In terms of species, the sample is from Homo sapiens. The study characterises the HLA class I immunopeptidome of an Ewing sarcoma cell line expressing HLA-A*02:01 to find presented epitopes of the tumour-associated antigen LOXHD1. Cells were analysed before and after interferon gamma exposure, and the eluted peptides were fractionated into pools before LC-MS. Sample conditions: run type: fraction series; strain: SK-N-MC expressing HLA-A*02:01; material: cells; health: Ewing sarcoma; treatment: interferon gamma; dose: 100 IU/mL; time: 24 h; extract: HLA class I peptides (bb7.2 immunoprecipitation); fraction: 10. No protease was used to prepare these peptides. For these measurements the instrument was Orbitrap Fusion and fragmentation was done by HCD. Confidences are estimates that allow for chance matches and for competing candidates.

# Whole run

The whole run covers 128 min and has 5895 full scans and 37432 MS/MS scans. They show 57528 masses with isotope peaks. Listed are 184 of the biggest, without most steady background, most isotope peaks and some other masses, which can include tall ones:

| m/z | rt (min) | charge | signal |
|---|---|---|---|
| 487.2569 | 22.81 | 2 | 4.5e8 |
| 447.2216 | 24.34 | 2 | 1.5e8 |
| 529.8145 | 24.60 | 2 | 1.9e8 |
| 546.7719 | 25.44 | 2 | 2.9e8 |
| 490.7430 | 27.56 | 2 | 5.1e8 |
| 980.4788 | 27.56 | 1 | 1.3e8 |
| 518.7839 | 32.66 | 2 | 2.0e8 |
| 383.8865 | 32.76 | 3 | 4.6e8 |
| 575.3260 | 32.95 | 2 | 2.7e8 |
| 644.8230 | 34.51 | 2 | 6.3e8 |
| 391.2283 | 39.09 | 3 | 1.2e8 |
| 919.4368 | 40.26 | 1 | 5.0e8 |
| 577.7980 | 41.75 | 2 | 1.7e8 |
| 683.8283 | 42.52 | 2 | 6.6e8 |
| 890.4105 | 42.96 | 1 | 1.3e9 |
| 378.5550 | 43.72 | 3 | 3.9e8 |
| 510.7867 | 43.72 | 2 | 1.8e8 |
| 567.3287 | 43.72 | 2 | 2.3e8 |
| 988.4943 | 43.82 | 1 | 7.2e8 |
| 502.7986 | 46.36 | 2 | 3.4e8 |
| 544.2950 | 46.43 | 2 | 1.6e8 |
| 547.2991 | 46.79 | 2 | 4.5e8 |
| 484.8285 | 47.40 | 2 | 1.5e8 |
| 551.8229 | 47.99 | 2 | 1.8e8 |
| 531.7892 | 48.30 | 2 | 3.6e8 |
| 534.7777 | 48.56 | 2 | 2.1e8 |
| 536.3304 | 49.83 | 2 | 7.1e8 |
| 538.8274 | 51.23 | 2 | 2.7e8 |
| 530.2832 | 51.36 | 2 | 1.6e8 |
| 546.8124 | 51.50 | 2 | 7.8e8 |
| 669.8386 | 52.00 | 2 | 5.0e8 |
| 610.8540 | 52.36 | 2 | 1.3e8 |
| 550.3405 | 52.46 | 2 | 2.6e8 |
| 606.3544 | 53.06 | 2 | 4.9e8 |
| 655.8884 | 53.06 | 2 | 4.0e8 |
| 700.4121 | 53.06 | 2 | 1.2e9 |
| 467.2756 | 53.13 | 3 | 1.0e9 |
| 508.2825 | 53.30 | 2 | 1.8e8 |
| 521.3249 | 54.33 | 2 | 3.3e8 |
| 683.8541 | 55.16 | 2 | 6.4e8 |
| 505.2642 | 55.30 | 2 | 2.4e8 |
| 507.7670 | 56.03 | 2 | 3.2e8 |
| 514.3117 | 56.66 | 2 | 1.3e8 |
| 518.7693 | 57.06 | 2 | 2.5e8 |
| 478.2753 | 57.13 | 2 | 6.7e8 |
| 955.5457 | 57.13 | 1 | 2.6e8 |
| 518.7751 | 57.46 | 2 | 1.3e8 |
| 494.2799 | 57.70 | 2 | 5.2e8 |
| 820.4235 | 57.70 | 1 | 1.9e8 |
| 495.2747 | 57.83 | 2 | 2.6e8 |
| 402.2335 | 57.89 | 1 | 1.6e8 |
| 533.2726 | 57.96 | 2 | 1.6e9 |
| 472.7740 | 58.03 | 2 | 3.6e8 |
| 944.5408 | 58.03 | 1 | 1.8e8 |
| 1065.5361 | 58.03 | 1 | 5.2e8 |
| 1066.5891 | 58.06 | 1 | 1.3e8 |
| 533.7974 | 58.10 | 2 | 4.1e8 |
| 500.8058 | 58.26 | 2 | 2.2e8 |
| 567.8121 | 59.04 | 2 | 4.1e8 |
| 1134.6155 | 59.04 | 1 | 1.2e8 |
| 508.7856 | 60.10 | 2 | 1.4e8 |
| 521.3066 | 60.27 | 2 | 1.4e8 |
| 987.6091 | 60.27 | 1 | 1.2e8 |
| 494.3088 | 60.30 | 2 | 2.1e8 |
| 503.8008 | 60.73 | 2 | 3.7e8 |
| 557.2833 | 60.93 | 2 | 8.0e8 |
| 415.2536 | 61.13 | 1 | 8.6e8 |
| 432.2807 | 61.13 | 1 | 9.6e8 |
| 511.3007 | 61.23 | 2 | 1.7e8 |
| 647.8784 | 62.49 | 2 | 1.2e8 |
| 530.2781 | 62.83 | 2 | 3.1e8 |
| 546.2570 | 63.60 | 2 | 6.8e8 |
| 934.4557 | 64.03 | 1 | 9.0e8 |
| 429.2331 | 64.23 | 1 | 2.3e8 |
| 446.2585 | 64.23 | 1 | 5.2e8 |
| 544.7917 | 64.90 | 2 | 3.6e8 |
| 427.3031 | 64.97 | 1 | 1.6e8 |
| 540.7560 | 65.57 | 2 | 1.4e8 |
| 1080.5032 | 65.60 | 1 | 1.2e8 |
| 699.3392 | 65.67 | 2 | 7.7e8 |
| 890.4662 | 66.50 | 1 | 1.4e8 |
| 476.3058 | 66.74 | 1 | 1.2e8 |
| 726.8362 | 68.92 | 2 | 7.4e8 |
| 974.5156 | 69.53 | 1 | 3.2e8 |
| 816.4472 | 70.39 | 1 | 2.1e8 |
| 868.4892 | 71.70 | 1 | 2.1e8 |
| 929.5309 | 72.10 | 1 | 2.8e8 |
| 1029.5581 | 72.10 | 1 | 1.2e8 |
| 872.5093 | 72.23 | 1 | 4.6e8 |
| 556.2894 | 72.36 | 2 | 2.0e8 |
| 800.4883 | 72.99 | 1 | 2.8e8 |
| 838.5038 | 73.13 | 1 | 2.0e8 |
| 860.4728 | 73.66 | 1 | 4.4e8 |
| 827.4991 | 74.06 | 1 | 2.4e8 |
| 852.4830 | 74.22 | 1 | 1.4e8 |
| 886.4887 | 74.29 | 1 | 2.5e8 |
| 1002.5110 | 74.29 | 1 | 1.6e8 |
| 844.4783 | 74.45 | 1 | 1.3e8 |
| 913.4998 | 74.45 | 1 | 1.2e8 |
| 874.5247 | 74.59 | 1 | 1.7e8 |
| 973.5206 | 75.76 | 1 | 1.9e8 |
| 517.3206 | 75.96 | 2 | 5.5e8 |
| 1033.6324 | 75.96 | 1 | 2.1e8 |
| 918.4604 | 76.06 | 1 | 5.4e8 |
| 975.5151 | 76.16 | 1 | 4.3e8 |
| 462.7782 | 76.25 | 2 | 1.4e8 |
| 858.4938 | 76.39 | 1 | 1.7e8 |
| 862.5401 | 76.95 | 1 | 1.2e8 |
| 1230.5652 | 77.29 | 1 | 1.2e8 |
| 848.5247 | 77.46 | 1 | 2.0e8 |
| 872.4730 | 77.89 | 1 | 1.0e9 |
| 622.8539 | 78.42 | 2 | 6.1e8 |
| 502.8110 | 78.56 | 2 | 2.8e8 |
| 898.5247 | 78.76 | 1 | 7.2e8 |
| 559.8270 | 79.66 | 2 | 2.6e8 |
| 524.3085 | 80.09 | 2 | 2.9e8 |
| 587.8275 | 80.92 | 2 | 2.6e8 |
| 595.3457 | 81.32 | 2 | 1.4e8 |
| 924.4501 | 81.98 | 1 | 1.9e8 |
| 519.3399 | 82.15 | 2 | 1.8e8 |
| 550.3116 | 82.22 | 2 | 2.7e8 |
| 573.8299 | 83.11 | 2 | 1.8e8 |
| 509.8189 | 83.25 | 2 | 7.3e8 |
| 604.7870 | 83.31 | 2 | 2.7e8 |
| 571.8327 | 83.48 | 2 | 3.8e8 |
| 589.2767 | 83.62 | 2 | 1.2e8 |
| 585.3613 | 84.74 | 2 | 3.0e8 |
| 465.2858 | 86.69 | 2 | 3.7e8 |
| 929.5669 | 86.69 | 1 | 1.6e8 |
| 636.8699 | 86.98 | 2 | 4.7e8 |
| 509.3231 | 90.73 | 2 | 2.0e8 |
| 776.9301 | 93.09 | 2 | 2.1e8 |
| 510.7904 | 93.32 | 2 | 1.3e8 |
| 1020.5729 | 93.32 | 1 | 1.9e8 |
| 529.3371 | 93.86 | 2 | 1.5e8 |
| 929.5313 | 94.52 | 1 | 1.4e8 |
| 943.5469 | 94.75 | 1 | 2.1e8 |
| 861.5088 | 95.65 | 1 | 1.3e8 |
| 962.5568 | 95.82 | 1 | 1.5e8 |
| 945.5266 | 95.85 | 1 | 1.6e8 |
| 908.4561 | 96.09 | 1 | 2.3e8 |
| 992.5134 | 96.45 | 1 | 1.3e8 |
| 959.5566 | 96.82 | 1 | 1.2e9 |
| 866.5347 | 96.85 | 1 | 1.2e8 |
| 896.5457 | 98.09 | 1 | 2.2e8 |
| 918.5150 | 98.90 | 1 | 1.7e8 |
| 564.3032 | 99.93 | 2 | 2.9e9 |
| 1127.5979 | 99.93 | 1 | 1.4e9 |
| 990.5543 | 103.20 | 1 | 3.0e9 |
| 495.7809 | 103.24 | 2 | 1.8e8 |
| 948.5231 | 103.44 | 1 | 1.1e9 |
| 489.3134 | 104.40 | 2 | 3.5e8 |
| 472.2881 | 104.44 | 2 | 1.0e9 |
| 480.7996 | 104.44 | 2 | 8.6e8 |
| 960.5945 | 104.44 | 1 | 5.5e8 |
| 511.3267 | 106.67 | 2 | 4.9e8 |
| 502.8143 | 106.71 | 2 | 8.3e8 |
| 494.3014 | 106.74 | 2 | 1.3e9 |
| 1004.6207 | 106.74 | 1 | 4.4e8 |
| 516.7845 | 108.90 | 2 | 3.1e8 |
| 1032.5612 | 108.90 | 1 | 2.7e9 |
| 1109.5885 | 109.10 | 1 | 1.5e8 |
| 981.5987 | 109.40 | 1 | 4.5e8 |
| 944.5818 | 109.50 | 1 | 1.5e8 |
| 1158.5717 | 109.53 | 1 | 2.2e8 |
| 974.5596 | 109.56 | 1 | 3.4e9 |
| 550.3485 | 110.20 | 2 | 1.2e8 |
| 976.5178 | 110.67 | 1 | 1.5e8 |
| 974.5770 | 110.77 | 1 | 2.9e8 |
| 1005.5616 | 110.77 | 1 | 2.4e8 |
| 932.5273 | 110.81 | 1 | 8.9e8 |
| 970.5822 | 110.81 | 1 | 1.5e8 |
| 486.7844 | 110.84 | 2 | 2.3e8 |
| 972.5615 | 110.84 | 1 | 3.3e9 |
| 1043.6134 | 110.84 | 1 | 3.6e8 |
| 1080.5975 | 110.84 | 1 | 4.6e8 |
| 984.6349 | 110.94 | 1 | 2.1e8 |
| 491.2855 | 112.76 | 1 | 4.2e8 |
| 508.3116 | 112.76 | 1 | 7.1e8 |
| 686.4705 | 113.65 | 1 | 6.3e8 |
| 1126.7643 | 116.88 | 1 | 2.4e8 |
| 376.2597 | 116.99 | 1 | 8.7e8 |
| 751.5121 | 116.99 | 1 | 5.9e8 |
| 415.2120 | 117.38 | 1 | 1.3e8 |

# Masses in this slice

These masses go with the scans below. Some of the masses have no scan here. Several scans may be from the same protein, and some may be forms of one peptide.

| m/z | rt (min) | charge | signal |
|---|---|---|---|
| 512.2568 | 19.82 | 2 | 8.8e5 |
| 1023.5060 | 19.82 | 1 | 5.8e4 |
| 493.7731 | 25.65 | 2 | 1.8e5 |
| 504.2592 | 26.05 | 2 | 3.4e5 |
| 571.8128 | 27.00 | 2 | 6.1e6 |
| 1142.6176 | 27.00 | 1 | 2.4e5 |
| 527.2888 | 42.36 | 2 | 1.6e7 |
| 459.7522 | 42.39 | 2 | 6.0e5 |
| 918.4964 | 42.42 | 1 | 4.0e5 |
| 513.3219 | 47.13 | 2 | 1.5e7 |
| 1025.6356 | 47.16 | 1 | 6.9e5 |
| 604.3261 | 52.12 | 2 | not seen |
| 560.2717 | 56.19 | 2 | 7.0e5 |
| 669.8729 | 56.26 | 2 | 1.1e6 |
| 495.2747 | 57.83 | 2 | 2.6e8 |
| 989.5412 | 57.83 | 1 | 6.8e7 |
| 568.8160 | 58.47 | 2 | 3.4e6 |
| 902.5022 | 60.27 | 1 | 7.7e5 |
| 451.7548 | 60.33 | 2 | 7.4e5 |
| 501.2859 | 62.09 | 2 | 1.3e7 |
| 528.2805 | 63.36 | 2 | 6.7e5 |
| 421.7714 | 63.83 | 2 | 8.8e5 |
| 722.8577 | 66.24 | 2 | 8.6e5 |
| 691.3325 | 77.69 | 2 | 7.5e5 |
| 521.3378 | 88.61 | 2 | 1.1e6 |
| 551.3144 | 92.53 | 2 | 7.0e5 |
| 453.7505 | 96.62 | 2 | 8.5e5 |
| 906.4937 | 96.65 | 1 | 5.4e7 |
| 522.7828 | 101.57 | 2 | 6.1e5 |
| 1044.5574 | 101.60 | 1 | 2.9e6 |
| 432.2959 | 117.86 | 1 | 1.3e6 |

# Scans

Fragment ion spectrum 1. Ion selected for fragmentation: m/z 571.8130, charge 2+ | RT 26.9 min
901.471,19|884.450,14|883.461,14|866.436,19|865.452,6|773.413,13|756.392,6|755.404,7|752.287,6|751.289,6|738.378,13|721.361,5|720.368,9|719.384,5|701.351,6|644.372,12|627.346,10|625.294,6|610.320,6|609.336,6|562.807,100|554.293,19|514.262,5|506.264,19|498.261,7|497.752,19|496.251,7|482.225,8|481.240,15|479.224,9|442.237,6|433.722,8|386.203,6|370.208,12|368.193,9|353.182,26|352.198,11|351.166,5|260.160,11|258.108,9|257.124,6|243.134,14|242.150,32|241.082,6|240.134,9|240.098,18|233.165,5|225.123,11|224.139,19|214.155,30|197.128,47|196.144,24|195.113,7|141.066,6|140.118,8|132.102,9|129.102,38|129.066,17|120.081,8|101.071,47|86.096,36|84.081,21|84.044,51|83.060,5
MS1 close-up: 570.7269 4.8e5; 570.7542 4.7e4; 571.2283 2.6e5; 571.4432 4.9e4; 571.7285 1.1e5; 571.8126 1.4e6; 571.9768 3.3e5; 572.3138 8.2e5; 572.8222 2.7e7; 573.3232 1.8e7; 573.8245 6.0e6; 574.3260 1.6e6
Proposed peptides:
* QLQEKQQQL 0.99
Peak identities: y1 = 132.102, y2 = 260.160, y5 = 644.372, y6 = 773.413, y7 = 901.471, b2 = 242.150, b3 = 370.208, b5 = 627.346, b6 = 755.404, b7 = 883.461, b7++ = 442.237, b8++ = 506.264, y2-NH3 = 243.134, y6-NH3 = 756.392, y7-NH3 = 884.450, b2-H2O = 224.139, b2-NH3 = 225.123, b3-H2O = 352.198, b3-NH3 = 353.182, b4-H2O = 481.240, b4-NH3 = 482.225, b5-H2O = 609.336, b5-NH3 = 610.320, b6-NH3 = 738.378, b7-H2O = 865.452, b7-NH3 = 866.436, b7-NH3++ = 433.722, b8-NH3++ = 497.752, a1 = 101.071, a2 = 214.155, precursor-H2O++ = 562.807, int. QE-H2O = 240.098, int. QQ = 257.124, int. QE = 258.108, int. QEK-H2O = 368.193, int. QEK = 386.203, int. QEKQ = 514.262, imm. E-H2O = 84.044, imm. K-NH3 = 84.081, imm. L/I = 86.096

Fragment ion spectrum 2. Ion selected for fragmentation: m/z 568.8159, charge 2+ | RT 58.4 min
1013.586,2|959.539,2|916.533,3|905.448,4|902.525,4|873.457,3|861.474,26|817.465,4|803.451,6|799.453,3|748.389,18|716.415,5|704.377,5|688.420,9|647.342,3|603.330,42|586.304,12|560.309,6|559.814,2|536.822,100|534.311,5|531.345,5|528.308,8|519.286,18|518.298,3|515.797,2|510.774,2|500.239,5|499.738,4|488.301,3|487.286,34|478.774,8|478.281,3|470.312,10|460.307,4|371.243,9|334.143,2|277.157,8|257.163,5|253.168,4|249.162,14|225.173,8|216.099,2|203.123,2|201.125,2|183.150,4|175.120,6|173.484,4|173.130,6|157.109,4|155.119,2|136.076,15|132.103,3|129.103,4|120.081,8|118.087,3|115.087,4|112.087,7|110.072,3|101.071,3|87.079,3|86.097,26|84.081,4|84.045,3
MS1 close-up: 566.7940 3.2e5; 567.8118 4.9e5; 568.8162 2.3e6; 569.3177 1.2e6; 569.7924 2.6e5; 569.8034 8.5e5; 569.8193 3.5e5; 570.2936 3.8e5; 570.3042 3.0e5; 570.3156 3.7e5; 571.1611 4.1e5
Proposed peptides:
* RLAFDIM(+15.99)RV 0.99
Peak identities: y1 = 118.087, y4 = 534.311, b4 = 488.301, b5 = 603.330, b6 = 716.415, y2-NH3 = 257.163, y4-CH4SO = 470.312, y7-CH4SO = 803.451, y8-CH4SO = 916.533, b2-NH3 = 253.168, b5-NH3 = 586.304, b7-CH4SO = 799.453, a4 = 460.307, a6 = 688.420, precursor-CH4SO++ = 536.822, precursor-H2O++ = 559.814, precursor-NH3++ = 560.309, int. AFD = 334.143, imm. L/I = 86.097, imm. R-NH3 = 112.087, imm. F = 120.081

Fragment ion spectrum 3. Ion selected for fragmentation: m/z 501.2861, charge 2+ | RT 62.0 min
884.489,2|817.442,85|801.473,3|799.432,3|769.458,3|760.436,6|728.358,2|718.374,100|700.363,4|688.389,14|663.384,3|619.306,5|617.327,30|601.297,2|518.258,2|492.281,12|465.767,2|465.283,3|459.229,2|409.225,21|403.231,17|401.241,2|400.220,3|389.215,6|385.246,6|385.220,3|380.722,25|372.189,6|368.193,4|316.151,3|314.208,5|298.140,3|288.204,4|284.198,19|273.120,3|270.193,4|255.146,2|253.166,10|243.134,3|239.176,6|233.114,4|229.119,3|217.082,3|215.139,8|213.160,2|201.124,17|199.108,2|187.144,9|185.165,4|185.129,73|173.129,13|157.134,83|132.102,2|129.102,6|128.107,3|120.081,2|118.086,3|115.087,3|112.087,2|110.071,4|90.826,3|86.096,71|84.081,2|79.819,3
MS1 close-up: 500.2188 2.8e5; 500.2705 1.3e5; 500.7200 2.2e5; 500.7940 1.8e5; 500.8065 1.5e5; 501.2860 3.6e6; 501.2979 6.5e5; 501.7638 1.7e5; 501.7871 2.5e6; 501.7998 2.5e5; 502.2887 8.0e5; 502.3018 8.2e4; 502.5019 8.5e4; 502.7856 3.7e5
Proposed peptides:
* ALVTDLRDV 0.99
Peak identities: y1 = 118.086, y2 = 233.114, y3 = 389.215, y5 = 617.327, y6 = 718.374, y7 = 817.442, y7++ = 409.225, y8++ = 465.767, b2 = 185.129, b3 = 284.198, b4 = 385.246, b7 = 769.458, b8 = 884.489, y3-NH3 = 372.189, y6-H2O = 700.363, y7-H2O = 799.432, y7-H2O++ = 400.220, a2 = 157.134, precursor-H2O++ = 492.281, int. VT-CO = 173.129, int. LV-CO = 185.165, int. VT = 201.124, int. LV = 213.160, int. TD = 217.082, int. DL = 229.119, int. LR = 270.193, int. VTD-H2O = 298.140, int. LVT = 314.208, int. VTD = 316.151, int. DLR = 385.220, imm. L/I = 86.096, imm. R-NH3 = 112.087

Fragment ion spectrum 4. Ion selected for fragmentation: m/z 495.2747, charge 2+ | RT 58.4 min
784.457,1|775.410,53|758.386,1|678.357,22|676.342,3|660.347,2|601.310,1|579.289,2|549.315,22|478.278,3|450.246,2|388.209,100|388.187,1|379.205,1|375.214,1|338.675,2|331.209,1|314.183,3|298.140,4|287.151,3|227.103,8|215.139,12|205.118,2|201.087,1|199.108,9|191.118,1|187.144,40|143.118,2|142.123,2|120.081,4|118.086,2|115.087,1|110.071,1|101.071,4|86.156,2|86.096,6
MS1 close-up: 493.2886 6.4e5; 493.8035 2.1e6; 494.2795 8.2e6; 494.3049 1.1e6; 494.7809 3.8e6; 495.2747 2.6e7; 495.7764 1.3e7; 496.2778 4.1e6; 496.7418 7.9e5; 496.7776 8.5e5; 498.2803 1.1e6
Proposed peptides:
* TIPEAFRGV 0.99
Peak identities: y1 = 118.086, y3 = 331.209, y4 = 478.278, y5 = 549.315, y6 = 678.357, y7 = 775.410, y7++ = 388.209, b2 = 215.139, y3-NH3 = 314.183, y6-H2O = 660.347, y7-NH3 = 758.386, y7-H2O++ = 379.205, a2 = 187.144, int. PE-CO = 199.108, int. EA = 201.087, int. PE = 227.103, int. PEA = 298.140, int. AFR = 375.214, int. PEAFR = 601.310, imm. L/I = 86.096, imm. F = 120.081

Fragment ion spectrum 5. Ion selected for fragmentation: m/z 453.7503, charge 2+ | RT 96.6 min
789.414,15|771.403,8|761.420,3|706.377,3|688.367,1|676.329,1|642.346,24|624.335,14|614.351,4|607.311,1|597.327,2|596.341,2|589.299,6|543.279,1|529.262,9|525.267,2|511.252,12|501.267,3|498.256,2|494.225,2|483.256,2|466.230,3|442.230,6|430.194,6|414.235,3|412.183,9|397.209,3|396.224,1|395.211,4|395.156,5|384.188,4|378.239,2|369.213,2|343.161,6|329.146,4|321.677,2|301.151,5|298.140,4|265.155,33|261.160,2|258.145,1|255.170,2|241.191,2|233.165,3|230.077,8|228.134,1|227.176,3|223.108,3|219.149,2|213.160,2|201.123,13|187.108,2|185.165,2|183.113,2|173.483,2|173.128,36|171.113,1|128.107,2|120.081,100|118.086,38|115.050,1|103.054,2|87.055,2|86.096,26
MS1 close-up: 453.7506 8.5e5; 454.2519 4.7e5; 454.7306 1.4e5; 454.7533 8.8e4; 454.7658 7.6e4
Proposed peptides:
* SLGGDVLFV 0.99
Peak identities: y1 = 118.086, y2 = 265.155, y3 = 378.239, y7 = 706.377, b2 = 201.123, b3 = 258.145, b5 = 430.194, b6 = 529.262, b7 = 642.346, b8 = 789.414, y7-H2O = 688.367, b2-H2O = 183.113, b5-H2O = 412.183, b6-H2O = 511.252, b7-H2O = 624.335, b8-H2O = 771.403, a2 = 173.128, a6 = 501.267, a7 = 614.351, a8 = 761.420, int. GG-CO = 87.055, int. GG = 115.050, int. LG = 171.113, int. VL-CO = 185.165, int. VL = 213.160, int. LGG = 228.134, int. GGD = 230.077, int. LF-CO = 233.165, int. LF = 261.160, int. GGDV = 329.146, int. LGGD = 343.161, imm. L/I = 86.096, imm. F = 120.081

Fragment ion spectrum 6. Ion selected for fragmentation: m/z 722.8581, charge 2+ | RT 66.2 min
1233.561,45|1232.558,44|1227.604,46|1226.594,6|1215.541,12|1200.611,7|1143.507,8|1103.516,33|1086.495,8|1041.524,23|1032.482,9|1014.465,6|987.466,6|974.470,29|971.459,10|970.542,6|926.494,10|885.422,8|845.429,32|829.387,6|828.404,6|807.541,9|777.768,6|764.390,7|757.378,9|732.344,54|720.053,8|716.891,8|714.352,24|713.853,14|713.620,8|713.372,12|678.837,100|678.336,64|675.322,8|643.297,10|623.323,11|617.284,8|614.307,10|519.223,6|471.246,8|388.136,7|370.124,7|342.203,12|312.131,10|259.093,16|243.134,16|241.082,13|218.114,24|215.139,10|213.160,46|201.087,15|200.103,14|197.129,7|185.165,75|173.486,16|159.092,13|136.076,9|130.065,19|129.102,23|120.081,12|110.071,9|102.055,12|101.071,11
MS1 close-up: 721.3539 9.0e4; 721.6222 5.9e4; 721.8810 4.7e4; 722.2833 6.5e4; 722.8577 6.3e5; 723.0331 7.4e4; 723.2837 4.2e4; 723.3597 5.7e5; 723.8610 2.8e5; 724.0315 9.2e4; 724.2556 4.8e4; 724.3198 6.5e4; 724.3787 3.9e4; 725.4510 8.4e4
Proposed peptides:
* VLEEELGRDWQA 0.99
Peak identities: y2 = 218.114, y4 = 519.223, y5 = 675.322, y6 = 732.344, y7 = 845.429, y8 = 974.470, y9 = 1103.516, y10 = 1232.558, b2 = 213.160, b3 = 342.203, b4 = 471.246, b6 = 713.372, b8 = 926.494, b9 = 1041.524, b10 = 1227.604, b10++ = 614.307, b11++ = 678.336, y2-H2O = 200.103, y2-NH3 = 201.087, y7-NH3 = 828.404, y9-NH3 = 1086.495, y10-NH3 = 1215.541, a2 = 185.165, precursor-H2O++ = 713.853, precursor-NH3++ = 714.352, int. LE-CO = 215.139, int. EE-H2O = 241.082, int. LE = 243.134, int. EE = 259.093, int. EEE-H2O = 370.124, int. EEE = 388.136, imm. Q = 101.071, imm. E = 102.055, imm. W = 159.092, b11++ isotope = 678.837, y10 isotope = 1233.561

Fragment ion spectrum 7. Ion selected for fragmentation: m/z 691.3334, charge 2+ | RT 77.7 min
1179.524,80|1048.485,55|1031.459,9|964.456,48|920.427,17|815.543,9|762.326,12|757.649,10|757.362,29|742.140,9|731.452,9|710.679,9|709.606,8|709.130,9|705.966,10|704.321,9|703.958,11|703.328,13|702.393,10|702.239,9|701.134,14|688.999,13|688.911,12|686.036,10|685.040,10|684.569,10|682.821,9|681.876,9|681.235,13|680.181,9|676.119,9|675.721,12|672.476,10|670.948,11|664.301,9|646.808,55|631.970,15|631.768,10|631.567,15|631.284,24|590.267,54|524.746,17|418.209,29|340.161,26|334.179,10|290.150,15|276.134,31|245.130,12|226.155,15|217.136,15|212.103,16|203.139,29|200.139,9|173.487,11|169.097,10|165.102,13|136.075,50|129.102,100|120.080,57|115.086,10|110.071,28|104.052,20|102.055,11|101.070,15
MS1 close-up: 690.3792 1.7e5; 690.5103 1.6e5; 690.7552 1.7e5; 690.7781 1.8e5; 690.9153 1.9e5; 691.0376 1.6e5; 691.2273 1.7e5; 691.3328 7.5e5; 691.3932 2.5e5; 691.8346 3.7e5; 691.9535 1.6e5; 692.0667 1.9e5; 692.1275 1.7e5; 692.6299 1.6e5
Proposed peptides:
* AAFQPNQYQMLA 0.99
Peak identities: y2 = 203.139, y3 = 334.179, y8 = 964.456, b3 = 290.150, b4 = 418.209, b7 = 757.362, b8 = 920.427, b9 = 1048.485, b10 = 1179.524, b9-NH3 = 1031.459, a2 = 115.086, precursor-NH3++ = 682.821, int. QPN = 340.161, int. PNQYQ = 631.284, int. PNQYQM = 762.326, imm. Q = 101.070, imm. M = 104.052, imm. F = 120.080, imm. Y = 136.075

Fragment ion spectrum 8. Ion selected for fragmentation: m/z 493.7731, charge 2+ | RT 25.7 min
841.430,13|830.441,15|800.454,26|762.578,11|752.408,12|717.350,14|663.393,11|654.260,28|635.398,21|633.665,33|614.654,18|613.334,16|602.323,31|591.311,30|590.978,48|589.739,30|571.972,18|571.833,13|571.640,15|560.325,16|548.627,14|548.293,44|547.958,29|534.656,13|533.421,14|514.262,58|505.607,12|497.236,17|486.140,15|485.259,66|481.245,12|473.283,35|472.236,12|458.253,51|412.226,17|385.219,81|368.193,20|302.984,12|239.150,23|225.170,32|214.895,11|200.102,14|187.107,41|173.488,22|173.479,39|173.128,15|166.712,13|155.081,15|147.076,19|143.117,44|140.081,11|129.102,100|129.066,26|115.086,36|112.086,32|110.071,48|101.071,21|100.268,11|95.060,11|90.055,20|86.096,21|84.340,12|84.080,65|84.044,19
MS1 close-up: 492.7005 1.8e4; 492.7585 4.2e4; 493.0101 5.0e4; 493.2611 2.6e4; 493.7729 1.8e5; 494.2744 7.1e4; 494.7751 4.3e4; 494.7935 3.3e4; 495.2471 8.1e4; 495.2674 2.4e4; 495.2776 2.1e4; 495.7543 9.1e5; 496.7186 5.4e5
Proposed peptides:
* RLDEVRAGA 0.99
Peak identities: y1 = 90.055, y2 = 147.076, y5 = 473.283, y6 = 602.323, y7 = 717.350, y8 = 830.441, b3 = 385.219, b4 = 514.262, b5 = 613.334, y2-H2O = 129.066, y3-H2O = 200.102, b3-NH3 = 368.193, b4-NH3 = 497.236, b6-NH3 = 752.408, b7-NH3++ = 412.226, precursor-NH3++ = 485.259, imm. E-H2O = 84.044, imm. L/I = 86.096, imm. R-NH3 = 112.086

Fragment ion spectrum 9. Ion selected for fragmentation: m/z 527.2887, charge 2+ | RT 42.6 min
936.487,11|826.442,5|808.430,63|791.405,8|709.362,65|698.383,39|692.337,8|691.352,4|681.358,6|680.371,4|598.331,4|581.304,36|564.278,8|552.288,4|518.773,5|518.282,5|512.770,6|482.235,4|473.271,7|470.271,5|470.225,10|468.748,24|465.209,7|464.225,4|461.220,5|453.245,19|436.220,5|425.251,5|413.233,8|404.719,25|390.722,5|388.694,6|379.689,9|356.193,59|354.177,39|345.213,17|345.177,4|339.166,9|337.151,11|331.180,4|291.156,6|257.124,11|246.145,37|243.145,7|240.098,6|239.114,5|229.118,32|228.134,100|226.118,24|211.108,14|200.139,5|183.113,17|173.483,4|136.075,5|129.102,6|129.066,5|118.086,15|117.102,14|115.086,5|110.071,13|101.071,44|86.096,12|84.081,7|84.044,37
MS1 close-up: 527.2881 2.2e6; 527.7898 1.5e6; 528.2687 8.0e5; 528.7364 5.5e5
Proposed peptides:
* VQQPQQVQV 0.80
* QPQQVQVQV 0.20
Another sequence also explains some of the peaks.
Peak identities, assuming the first: y1 = 118.086, y2 = 246.145, y3 = 345.213, y4 = 473.271, y6 = 698.383, y7 = 826.442, b2 = 228.134, b3 = 356.193, b4 = 453.245, b5 = 581.304, b6 = 709.362, b7 = 808.430, b8 = 936.487, y2-NH3 = 229.118, y6-NH3 = 681.358, b2-NH3 = 211.108, b3-NH3 = 339.166, b4-NH3 = 436.220, b5-NH3 = 564.278, b6-H2O = 691.352, b6-NH3 = 692.337, b7-NH3 = 791.405, a2 = 200.139, a4 = 425.251, precursor-H2O++ = 518.282, precursor-NH3++ = 518.773, int. QP = 226.118, int. QQ = 257.124, int. QQP = 354.177, int. QQPQ = 482.235, imm. Q-NH3 = 84.044, imm. Q = 101.071

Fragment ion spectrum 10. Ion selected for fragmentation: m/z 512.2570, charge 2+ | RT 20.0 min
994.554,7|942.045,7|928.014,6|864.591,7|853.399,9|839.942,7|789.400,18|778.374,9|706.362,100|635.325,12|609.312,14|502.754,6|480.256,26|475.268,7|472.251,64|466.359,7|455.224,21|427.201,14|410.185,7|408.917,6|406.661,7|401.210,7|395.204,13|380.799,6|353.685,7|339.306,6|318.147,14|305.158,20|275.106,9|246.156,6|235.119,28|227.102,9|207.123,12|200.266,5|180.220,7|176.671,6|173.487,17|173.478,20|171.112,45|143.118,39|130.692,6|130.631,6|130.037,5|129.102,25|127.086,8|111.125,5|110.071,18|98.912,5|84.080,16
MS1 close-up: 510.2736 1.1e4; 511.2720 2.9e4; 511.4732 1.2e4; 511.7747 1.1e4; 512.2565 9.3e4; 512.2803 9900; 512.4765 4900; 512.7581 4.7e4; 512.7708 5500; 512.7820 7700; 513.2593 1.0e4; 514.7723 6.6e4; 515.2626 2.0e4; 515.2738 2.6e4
Proposed peptides:
* AVM(+15.99)PHPERA 0.99
Peak identities: y2 = 246.156, y4 = 472.251, y5 = 609.312, y5++ = 305.158, y6 = 706.362, y6++ = 353.685, y7 = 853.399, y7++ = 427.201, b2 = 171.112, b3 = 318.147, y4-NH3 = 455.224, y7-CH4SO = 789.400, y7-CH4SO++ = 395.204, a2 = 143.118, precursor-CH4SO++ = 480.256, int. PH-CO = 207.123, int. PE = 227.102, int. PH = 235.119, imm. H = 110.071

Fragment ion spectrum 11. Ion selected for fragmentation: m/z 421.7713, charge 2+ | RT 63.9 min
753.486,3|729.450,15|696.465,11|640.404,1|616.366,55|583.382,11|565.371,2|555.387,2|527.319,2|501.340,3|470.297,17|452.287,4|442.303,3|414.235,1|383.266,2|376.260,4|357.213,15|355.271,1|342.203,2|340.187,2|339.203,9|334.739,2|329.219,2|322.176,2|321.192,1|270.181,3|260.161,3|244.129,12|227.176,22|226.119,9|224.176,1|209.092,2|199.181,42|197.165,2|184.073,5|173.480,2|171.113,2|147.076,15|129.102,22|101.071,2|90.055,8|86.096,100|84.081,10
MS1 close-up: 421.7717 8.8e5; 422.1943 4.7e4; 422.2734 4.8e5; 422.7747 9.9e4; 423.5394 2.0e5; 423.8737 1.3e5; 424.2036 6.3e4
Proposed peptides:
* LLDKIIGA 0.70
* ILDKLLGA 0.20
* KDLILLGA 0.10
Peak identities, assuming the first: y1 = 90.055, y2 = 147.076, y3 = 260.161, y5 = 501.340, y6 = 616.366, y7 = 729.450, b2 = 227.176, b3 = 342.203, b4 = 470.297, b5 = 583.382, b6 = 696.465, b7 = 753.486, b4-H2O = 452.287, b5-H2O = 565.371, a2 = 199.181, a4 = 442.303, a5 = 555.387, int. IG = 171.113, int. DK = 244.129, int. KII = 355.271, int. LDK = 357.213, imm. K-NH3 = 84.081, imm. L/I = 86.096

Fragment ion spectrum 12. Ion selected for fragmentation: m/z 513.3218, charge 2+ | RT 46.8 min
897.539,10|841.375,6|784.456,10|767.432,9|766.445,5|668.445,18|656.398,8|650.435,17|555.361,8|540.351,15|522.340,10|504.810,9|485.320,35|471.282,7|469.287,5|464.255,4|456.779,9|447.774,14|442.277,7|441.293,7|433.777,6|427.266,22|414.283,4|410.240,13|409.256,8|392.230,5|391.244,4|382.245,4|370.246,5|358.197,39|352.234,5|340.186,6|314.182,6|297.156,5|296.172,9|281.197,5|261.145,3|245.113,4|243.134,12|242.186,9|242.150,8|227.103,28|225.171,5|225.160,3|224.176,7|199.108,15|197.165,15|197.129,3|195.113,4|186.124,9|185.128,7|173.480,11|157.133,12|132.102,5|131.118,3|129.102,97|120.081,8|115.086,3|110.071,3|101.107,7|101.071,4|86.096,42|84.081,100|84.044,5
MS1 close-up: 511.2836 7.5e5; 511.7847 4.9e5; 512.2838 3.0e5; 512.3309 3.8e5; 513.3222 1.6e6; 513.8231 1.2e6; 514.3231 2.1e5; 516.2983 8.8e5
Proposed peptides:
* KLQGKLPEL 0.99
Peak identities: y1 = 132.102, y2 = 261.145, y3 = 358.197, y4 = 471.282, y6 = 656.398, y7 = 784.456, y8 = 897.539, b2 = 242.186, b3 = 370.246, b4 = 427.266, b5 = 555.361, b6 = 668.445, b8++ = 447.774, y2-H2O = 243.134, y3-H2O = 340.186, y7-H2O = 766.445, y7-NH3 = 767.432, b2-H2O = 224.176, b2-NH3 = 225.160, b3-H2O = 352.234, b4-H2O = 409.256, b4-NH3 = 410.240, b6-H2O = 650.435, a1 = 101.107, precursor-NH3++ = 504.810, int. QGK = 314.182, imm. E-H2O = 84.044, imm. K-NH3 = 84.081, imm. L/I = 86.096, imm. Q = 101.071

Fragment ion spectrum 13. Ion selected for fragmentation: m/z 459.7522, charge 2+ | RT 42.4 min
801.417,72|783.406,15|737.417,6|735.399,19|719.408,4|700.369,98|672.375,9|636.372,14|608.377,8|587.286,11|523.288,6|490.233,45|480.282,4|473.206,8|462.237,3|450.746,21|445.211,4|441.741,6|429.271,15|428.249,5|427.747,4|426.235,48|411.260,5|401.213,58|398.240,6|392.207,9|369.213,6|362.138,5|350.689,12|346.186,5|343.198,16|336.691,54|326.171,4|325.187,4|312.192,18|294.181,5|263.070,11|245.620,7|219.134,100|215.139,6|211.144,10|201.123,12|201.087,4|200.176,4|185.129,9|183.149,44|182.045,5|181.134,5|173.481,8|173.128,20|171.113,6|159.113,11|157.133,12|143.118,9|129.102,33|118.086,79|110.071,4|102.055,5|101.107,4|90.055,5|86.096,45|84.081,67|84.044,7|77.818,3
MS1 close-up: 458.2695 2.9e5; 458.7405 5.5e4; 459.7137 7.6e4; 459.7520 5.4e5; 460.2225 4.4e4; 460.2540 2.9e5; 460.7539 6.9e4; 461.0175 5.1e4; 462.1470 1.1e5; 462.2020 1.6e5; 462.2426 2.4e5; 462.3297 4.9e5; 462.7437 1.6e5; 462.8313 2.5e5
Proposed peptides:
* KVDM(+15.99)PITV 0.99
Peak identities: y1 = 118.086, y2 = 219.134, y4 = 429.271, b3 = 343.198, b4 = 490.233, b4++ = 245.620, b5 = 587.286, b6 = 700.369, b6++ = 350.689, b7 = 801.417, b7++ = 401.213, y2-H2O = 201.123, y4-H2O = 411.260, b2-NH3 = 211.144, b3-H2O = 325.187, b3-NH3 = 326.171, b4-CH4SO = 426.235, b4-NH3 = 473.206, b5-CH4SO = 523.288, b6-CH4SO = 636.372, b7-CH4SO = 737.417, b7-H2O = 783.406, b7-H2O++ = 392.207, a1 = 101.107, a2 = 200.176, a4 = 462.237, a6 = 672.375, precursor-H2O++ = 450.746, int. IT = 215.139, int. DM(+15.99) = 263.070, int. PIT-H2O = 294.181, int. PIT = 312.192, int. VDM(+15.99) = 362.138, imm. K-NH3 = 84.081, imm. L/I = 86.096

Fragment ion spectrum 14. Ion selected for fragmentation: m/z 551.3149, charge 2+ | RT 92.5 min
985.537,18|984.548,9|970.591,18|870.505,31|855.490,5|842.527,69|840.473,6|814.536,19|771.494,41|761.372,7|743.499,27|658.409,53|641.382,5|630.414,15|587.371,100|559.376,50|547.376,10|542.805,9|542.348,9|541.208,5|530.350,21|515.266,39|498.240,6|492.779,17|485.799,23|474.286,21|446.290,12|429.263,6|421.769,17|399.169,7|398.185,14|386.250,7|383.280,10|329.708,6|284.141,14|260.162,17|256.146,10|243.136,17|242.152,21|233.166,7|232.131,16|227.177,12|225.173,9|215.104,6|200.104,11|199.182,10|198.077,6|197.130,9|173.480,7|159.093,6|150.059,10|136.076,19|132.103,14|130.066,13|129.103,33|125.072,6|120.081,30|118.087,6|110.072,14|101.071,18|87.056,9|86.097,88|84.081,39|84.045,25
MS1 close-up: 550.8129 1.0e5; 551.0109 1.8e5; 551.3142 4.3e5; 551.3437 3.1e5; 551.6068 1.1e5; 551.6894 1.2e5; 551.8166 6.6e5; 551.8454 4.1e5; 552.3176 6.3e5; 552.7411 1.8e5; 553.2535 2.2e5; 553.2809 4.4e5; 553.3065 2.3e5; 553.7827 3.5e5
Proposed peptides:
* RIGFIPWNV 0.99
Peak identities: y1 = 118.087, y2 = 232.131, y4 = 515.266, b4 = 474.286, b5 = 587.371, b7 = 870.505, b8 = 984.548, b8++ = 492.779, y2-NH3 = 215.104, y4-NH3 = 498.240, a4 = 446.290, a5 = 559.376, precursor-NH3++ = 542.805, int. PWN = 398.185, imm. L/I = 86.097, imm. N = 87.056, imm. F = 120.081, imm. W = 159.093
Looks chimeric with: RLLFQLAQL, charge 2, m/z 551.34; its peaks: y1 = 132.103, y2 = 260.162, b3 = 383.280, b4 = 530.350, b5 = 658.409, b6 = 771.494, b7 = 842.527, b8 = 970.591

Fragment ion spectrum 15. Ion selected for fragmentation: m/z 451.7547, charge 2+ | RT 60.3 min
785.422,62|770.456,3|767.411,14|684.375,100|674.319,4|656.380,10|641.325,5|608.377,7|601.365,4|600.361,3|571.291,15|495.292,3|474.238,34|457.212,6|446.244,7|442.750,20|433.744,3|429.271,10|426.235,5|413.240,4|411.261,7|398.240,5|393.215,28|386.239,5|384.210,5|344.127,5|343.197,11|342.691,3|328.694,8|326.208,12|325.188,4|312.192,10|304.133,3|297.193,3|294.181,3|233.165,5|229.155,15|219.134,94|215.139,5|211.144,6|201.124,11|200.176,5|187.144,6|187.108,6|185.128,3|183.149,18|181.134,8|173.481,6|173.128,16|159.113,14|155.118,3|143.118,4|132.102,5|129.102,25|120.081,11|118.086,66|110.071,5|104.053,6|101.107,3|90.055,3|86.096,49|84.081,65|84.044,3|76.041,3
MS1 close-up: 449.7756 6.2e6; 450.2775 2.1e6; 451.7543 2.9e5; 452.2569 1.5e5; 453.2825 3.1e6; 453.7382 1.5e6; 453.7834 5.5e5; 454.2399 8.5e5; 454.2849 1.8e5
Against scan 13, this peptide measures about 16.00 Da lighter. Recurring here: scan 13's b3, y1, y2 and y4. Shifted by that mass, divided by the ion's charge: that scan's b4 to 474.238, b5 to 571.291, b6 to 684.375, b6++ to 342.691, b7 to 785.422.
Proposed peptides:
* KVDMPITV 0.95
Peak identities: y1 = 118.086, y2 = 219.134, y4 = 429.271, b3 = 343.197, b4 = 474.238, b5 = 571.291, b6 = 684.375, b6++ = 342.691, b7 = 785.422, b7++ = 393.215, y2-H2O = 201.124, y4-H2O = 411.261, b2-NH3 = 211.144, b3-H2O = 325.188, b4-NH3 = 457.212, b7-H2O = 767.411, b7-H2O++ = 384.210, a1 = 101.107, a2 = 200.176, a4 = 446.244, a6 = 656.380, precursor-H2O++ = 442.750, int. IT-CO = 187.144, int. IT = 215.139, int. PIT-H2O = 294.181, int. PIT = 312.192, int. DMP = 344.127, imm. K-NH3 = 84.081, imm. L/I = 86.096, imm. M = 104.053

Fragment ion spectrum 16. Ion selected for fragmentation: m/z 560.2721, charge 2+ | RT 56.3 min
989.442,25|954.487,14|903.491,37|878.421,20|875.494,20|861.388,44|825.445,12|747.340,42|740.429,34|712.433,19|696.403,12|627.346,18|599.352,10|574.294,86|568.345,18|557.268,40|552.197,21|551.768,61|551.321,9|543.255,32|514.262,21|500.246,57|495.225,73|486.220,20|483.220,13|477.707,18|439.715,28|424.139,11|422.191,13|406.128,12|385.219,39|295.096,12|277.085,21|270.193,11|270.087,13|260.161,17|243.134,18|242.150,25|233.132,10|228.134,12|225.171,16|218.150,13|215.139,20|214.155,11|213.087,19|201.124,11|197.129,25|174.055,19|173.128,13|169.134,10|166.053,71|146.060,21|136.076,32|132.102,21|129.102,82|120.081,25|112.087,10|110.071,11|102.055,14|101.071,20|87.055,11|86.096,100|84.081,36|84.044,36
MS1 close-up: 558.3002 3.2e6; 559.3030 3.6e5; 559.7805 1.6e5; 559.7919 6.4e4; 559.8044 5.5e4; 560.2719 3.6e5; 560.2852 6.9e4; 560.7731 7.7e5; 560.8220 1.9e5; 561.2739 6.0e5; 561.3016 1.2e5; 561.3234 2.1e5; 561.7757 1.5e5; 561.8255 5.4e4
Proposed peptides:
* QLLNVQEEM(+15.99) 0.95
Peak identities: y1 = 166.053, y2 = 295.096, y3 = 424.139, y4 = 552.197, b2 = 242.150, b5 = 568.345, b6 = 696.403, b7 = 825.445, b8 = 954.487, y2-H2O = 277.085, y3-H2O = 406.128, b5-NH3 = 551.321, a1 = 101.071, a2 = 214.155, int. VQEE = 486.220, imm. E-H2O = 84.044, imm. L/I = 86.096, imm. N = 87.055, imm. E = 102.055

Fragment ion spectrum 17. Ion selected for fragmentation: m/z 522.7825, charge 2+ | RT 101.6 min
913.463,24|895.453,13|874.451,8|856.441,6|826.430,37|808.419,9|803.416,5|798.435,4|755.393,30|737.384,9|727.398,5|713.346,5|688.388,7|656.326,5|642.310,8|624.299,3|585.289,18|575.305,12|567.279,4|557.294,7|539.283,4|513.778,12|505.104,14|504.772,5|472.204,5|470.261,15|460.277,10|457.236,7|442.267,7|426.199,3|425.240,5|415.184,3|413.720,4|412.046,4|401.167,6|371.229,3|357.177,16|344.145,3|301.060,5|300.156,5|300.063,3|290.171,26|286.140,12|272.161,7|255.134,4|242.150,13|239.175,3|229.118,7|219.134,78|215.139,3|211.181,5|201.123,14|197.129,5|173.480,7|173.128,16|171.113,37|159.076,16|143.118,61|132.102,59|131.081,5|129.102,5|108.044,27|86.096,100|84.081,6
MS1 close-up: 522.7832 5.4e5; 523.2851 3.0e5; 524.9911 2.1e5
Proposed peptides:
* GLADLDGIASL 0.99
Peak identities: y1 = 132.102, y2 = 219.134, y3 = 290.171, y5 = 460.277, y6 = 575.305, y7 = 688.388, y8 = 803.416, y9 = 874.451, b2 = 171.113, b3 = 242.150, b4 = 357.177, b5 = 470.261, b6 = 585.289, b7 = 642.310, b8 = 755.393, b9 = 826.430, b10 = 913.463, y2-H2O = 201.123, y3-H2O = 272.161, y5-H2O = 442.267, y6-H2O = 557.294, y9-H2O = 856.441, b6-H2O = 567.279, b7-H2O = 624.299, b8-H2O = 737.384, b9-H2O = 808.419, b10-H2O = 895.453, a2 = 143.118, a8 = 727.398, a9 = 798.435, precursor-H2O++ = 513.778, int. AS-CO = 131.081, int. AS = 159.076, int. DL = 229.118, int. LDG = 286.140, int. LAD = 300.156, int. DLD = 344.145, int. DLDG = 401.167, int. ADLD = 415.184, imm. L/I = 86.096

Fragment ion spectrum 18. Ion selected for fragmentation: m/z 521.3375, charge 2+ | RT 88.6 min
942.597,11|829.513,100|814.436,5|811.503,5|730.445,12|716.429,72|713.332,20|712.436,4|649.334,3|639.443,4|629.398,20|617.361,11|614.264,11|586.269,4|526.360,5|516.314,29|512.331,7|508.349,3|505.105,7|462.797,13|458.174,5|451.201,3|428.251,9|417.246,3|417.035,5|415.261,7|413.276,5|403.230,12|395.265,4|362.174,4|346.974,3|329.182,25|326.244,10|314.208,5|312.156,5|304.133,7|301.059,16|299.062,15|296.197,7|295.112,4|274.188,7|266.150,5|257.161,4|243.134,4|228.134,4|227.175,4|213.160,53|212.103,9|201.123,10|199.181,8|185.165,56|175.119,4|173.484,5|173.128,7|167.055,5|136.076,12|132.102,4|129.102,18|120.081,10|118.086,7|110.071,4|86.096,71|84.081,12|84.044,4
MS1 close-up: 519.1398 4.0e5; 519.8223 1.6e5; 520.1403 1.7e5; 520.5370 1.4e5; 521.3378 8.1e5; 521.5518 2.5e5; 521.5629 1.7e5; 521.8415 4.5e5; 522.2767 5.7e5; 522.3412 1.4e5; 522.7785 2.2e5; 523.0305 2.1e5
Proposed peptides:
* VLLTVLERV 0.99
Peak identities: y1 = 118.086, y2 = 274.188, y3 = 403.230, y4 = 516.314, y6 = 716.429, y7 = 829.513, y7++ = 415.261, y8 = 942.597, b2 = 213.160, b3 = 326.244, b5 = 526.360, b6 = 639.443, b8++ = 462.797, y2-NH3 = 257.161, y7-H2O = 811.503, b5-H2O = 508.349, a2 = 185.165, precursor-H2O++ = 512.331, int. TV-CO = 173.128, int. LL-CO = 199.181, int. TV = 201.123, int. LL = 227.175, int. LE = 243.134, int. LTV-H2O = 296.197, int. LTV = 314.208, imm. E-H2O = 84.044, imm. L/I = 86.096

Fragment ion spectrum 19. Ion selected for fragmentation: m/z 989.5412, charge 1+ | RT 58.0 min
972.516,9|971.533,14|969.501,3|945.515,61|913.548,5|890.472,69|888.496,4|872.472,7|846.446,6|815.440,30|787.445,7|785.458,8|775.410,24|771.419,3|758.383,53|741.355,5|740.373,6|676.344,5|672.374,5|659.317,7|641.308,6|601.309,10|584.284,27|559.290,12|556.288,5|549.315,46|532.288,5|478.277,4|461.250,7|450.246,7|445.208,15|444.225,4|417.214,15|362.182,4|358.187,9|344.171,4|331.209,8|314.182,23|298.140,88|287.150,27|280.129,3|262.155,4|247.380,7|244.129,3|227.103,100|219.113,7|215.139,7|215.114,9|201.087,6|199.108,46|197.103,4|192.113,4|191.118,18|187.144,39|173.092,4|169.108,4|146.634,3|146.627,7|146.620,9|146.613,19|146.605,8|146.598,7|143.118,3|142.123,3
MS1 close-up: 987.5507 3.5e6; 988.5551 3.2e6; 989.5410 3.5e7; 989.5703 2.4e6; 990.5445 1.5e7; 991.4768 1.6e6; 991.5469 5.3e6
Same neutral mass as scan 4, in a different charge state and at about the same time. Recurring here: that scan's b2, y3, y4, y5 and y7.
Proposed peptides:
* TIPEAFRGV 0.99
Peak identities: y3 = 331.209, y4 = 478.277, y5 = 549.315, y7 = 775.410, y8 = 888.496, b2 = 215.139, b7 = 815.440, y4-NH3 = 461.250, y5-NH3 = 532.288, y7-NH3 = 758.383, a2 = 187.144, a7 = 787.445, precursor-H2O = 971.533, precursor-NH3 = 972.516, int. PEA-H2O = 280.129, int. PEA = 298.140, int. PEAF = 445.208, int. PEAFR = 601.309

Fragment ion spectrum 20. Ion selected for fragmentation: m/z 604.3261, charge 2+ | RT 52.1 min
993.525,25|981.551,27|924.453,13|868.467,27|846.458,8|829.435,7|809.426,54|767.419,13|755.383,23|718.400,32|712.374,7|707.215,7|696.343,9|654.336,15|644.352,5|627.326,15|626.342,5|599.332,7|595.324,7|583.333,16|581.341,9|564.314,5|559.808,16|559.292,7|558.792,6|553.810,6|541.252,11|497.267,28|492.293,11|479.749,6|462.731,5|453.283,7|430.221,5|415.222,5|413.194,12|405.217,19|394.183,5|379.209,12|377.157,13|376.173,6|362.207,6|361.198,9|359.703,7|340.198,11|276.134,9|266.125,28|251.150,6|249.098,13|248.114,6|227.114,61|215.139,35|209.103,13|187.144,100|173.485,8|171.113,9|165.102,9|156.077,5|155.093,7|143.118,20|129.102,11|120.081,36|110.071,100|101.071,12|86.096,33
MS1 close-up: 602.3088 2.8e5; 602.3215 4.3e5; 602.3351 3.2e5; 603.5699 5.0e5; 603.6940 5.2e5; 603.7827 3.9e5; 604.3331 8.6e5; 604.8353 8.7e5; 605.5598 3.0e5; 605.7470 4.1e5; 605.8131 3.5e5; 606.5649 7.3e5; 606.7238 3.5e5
Proposed peptides:
* GLLDPESAHRL 0.99
Peak identities: y5 = 583.333, y6 = 712.374, y7 = 809.426, y7++ = 405.217, y8 = 924.453, y8++ = 462.731, b2 = 171.113, a2 = 143.118, precursor-H2O++ = 595.324, imm. L/I = 86.096, imm. H = 110.071
Looks chimeric with: TLFQHQIIHA, charge 2, m/z 604.33; its peaks: b2 = 215.139, y2 = 227.114, y3 = 340.198, b3 = 362.207, y4 = 453.283, y5 = 581.341, b5 = 627.326, y6 = 718.400, b6 = 755.383, y7 = 846.458, b7 = 868.467, b8 = 981.551, y8 = 993.525

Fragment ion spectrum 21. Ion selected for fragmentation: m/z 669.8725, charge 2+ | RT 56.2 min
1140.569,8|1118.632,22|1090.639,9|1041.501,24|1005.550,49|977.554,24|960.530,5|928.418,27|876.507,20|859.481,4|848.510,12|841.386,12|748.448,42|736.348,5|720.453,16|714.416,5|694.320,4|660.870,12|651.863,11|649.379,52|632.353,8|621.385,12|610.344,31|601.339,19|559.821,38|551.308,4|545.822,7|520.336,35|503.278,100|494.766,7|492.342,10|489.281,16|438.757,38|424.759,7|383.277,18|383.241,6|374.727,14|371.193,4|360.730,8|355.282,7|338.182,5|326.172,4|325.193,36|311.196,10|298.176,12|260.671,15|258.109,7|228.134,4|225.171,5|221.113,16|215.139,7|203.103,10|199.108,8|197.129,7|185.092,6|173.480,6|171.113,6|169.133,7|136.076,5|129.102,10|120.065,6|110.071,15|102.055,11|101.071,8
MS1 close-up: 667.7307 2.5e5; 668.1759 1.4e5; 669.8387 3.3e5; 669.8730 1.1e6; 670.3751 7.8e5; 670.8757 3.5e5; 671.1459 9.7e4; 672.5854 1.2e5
Proposed peptides:
* RLLHEVQELTT 0.99
Peak identities: y1 = 120.065, y2 = 221.113, b3 = 383.277, b4 = 520.336, b5 = 649.379, b5++ = 325.193, b6 = 748.448, b6++ = 374.727, b7 = 876.507, b7++ = 438.757, b8 = 1005.550, b8++ = 503.278, b9 = 1118.632, b9++ = 559.821, b10++ = 610.344, y1-H2O = 102.055, y2-H2O = 203.103, b5-NH3 = 632.353, b7-NH3 = 859.481, b8-NH3++ = 494.766, b9-NH3++ = 551.308, b10-H2O++ = 601.339, a3 = 355.282, a4 = 492.342, a5 = 621.385, a6 = 720.453, a7 = 848.510, a8 = 977.554, a9 = 1090.639, precursor-H2O++ = 660.870, int. LT-H2O = 197.129, int. LT = 215.139, int. VQ = 228.134, int. QE = 258.109, int. QEL = 371.193, imm. Q = 101.071, imm. H = 110.071

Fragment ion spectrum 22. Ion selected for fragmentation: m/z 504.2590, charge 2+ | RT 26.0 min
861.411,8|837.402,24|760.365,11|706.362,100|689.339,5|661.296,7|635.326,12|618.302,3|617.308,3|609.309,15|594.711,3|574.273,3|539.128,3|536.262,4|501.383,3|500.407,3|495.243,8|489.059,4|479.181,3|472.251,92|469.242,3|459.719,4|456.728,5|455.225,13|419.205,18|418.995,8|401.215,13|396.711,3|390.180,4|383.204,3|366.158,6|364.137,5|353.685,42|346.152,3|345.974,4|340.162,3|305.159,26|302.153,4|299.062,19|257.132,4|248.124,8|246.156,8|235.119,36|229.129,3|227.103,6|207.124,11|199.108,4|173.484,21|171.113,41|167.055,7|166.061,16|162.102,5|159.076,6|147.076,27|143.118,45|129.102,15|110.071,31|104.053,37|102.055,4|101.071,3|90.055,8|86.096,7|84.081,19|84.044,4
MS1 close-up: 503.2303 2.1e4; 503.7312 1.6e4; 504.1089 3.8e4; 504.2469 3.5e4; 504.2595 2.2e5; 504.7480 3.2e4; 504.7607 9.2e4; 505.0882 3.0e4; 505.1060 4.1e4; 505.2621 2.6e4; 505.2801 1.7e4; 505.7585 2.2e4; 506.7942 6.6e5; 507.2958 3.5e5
Relative to scan 10, the neutral mass is about 16.00 Da lighter. The peaks in common include scan 10's b2, y2, y4, y5, y5++, y6 and y6++. Moved by the same mass, divided by the ion's charge: scan 10's b3 to 302.153, y7 to 837.402, y7++ to 419.205.
Proposed peptides:
* AVMPHPERA 0.99
Peak identities: y1 = 90.055, y2 = 246.156, y4 = 472.251, y5 = 609.309, y5++ = 305.159, y6 = 706.362, y6++ = 353.685, y7 = 837.402, y7++ = 419.205, b2 = 171.113, b3 = 302.153, b5 = 536.262, y2-NH3 = 229.129, y4-NH3 = 455.225, y6-NH3 = 689.339, a2 = 143.118, int. PE-CO = 199.108, int. PH-CO = 207.124, int. PE = 227.103, int. PH = 235.119, int. MPH = 366.158, int. PER = 383.204, imm. E-H2O = 84.044, imm. E = 102.055, imm. M = 104.053, imm. H = 110.071

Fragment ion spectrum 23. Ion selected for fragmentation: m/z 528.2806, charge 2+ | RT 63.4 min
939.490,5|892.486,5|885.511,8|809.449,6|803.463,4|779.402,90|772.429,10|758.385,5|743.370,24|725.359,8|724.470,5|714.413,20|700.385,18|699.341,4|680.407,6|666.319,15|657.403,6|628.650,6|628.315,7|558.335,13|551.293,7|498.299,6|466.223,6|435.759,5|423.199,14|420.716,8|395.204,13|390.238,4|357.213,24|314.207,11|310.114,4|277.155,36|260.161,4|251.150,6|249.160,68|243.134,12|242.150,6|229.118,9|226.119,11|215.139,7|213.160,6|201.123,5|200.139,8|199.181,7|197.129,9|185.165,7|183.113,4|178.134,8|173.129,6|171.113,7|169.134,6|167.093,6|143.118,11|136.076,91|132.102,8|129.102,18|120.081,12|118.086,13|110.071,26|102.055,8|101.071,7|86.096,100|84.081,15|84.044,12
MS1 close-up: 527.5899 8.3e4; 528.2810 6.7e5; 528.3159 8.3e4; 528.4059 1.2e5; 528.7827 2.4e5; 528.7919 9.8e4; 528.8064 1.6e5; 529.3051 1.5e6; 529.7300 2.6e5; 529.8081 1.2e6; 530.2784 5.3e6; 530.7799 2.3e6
Proposed peptides:
* YILDGHPQL 0.99
Peak identities: y1 = 132.102, y2 = 260.161, y3 = 357.213, y5 = 551.293, y6 = 666.319, y7 = 779.402, y8 = 892.486, b2 = 277.155, b3 = 390.238, b6 = 699.341, y2-H2O = 242.150, y2-NH3 = 243.134, a2 = 249.160, int. LD-CO = 201.123, int. PQ = 226.119, int. LD = 229.118, int. DGH = 310.114, int. LDGH = 423.199, imm. Q-NH3 = 84.044, imm. L/I = 86.096, imm. Q = 101.071, imm. H = 110.071, imm. Y = 136.076

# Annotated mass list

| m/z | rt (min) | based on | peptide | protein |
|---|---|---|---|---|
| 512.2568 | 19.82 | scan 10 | AVM(+15.99)PHPERA | PFAS |
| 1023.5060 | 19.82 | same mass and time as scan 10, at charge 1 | AVM(+15.99)PHPERA | PFAS |
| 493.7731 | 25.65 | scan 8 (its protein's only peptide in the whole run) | RLDEVRAGA | TPBG (rests on one peptide) |
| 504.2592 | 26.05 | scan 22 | AVMPHPERA | PFAS |
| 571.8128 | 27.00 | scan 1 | QLQEKQQQL | CENPE |
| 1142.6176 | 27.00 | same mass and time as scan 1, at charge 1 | QLQEKQQQL | CENPE |
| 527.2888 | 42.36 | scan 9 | VQQPQQVQV (uncertain) | QRICH1, if the peptide is right |
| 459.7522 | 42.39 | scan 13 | KVDM(+15.99)PITV | QRICH1 |
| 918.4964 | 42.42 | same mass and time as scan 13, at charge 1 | KVDM(+15.99)PITV | QRICH1 |
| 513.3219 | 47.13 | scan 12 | KLQGKLPEL | PFAS |
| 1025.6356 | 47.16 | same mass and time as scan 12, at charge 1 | KLQGKLPEL | PFAS |
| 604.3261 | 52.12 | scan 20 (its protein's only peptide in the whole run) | GLLDPESAHRL | DHODH (rests on one peptide) |
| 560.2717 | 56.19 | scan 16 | QLLNVQEEM(+15.99) | CENPE |
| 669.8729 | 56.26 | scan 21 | RLLHEVQELTT | DCTN2 |
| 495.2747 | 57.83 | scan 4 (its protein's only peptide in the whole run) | TIPEAFRGV | CLIC1 (rests on one peptide) |
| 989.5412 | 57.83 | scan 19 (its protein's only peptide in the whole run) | TIPEAFRGV | CLIC1 (rests on one peptide) |
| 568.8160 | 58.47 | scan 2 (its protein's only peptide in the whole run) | RLAFDIM(+15.99)RV | SMYD3 (rests on one peptide) |
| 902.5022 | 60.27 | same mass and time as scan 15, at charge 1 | KVDMPITV | QRICH1 |
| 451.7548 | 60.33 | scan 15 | KVDMPITV | QRICH1 |
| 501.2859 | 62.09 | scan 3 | ALVTDLRDV | PFAS |
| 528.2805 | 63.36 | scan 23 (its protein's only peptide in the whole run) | YILDGHPQL | CSMD3 (rests on one peptide) |
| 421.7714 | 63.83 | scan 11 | LLDKIIGA (I or L uncertain) | CAVIN1 (or a close relative) |
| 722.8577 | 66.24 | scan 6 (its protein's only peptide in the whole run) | VLEEELGRDWQA | COQ8B (rests on one peptide) |
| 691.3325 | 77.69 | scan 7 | AAFQPNQYQMLA | XRN2 |
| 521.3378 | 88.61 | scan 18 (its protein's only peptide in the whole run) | VLLTVLERV | MAB21L4 (rests on one peptide) |
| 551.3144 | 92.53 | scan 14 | RIGFIPWNV | SCAF11 |
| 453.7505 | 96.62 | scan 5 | SLGGDVLFV | XRN2 |
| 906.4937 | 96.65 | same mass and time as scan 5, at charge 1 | SLGGDVLFV | XRN2 |
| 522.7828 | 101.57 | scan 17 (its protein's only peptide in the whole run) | GLADLDGIASL | LRRC56 (rests on one peptide) |
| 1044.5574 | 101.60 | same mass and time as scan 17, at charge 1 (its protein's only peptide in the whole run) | GLADLDGIASL | LRRC56 (rests on one peptide) |
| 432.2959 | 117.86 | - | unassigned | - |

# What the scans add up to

- Scans 1 and 16: 2 peptides of Centromere-associated protein E (CENPE, Q02224). These scans cover residues 1135-1150 of its 2701 residues.
- Scans 3, 10, 12 and 22: 3 peptides of Phosphoribosylformylglycinamidine synthase (PFAS, O15067). These scans cover residues 25-33, 754-762 and 1293-1301 of its 1338 residues.
- Scans 5 and 7: 2 peptides of 5'-3' exoribonuclease 2 (XRN2, Q9H0D6). These scans cover residues 678-686 and 902-913 of its 950 residues.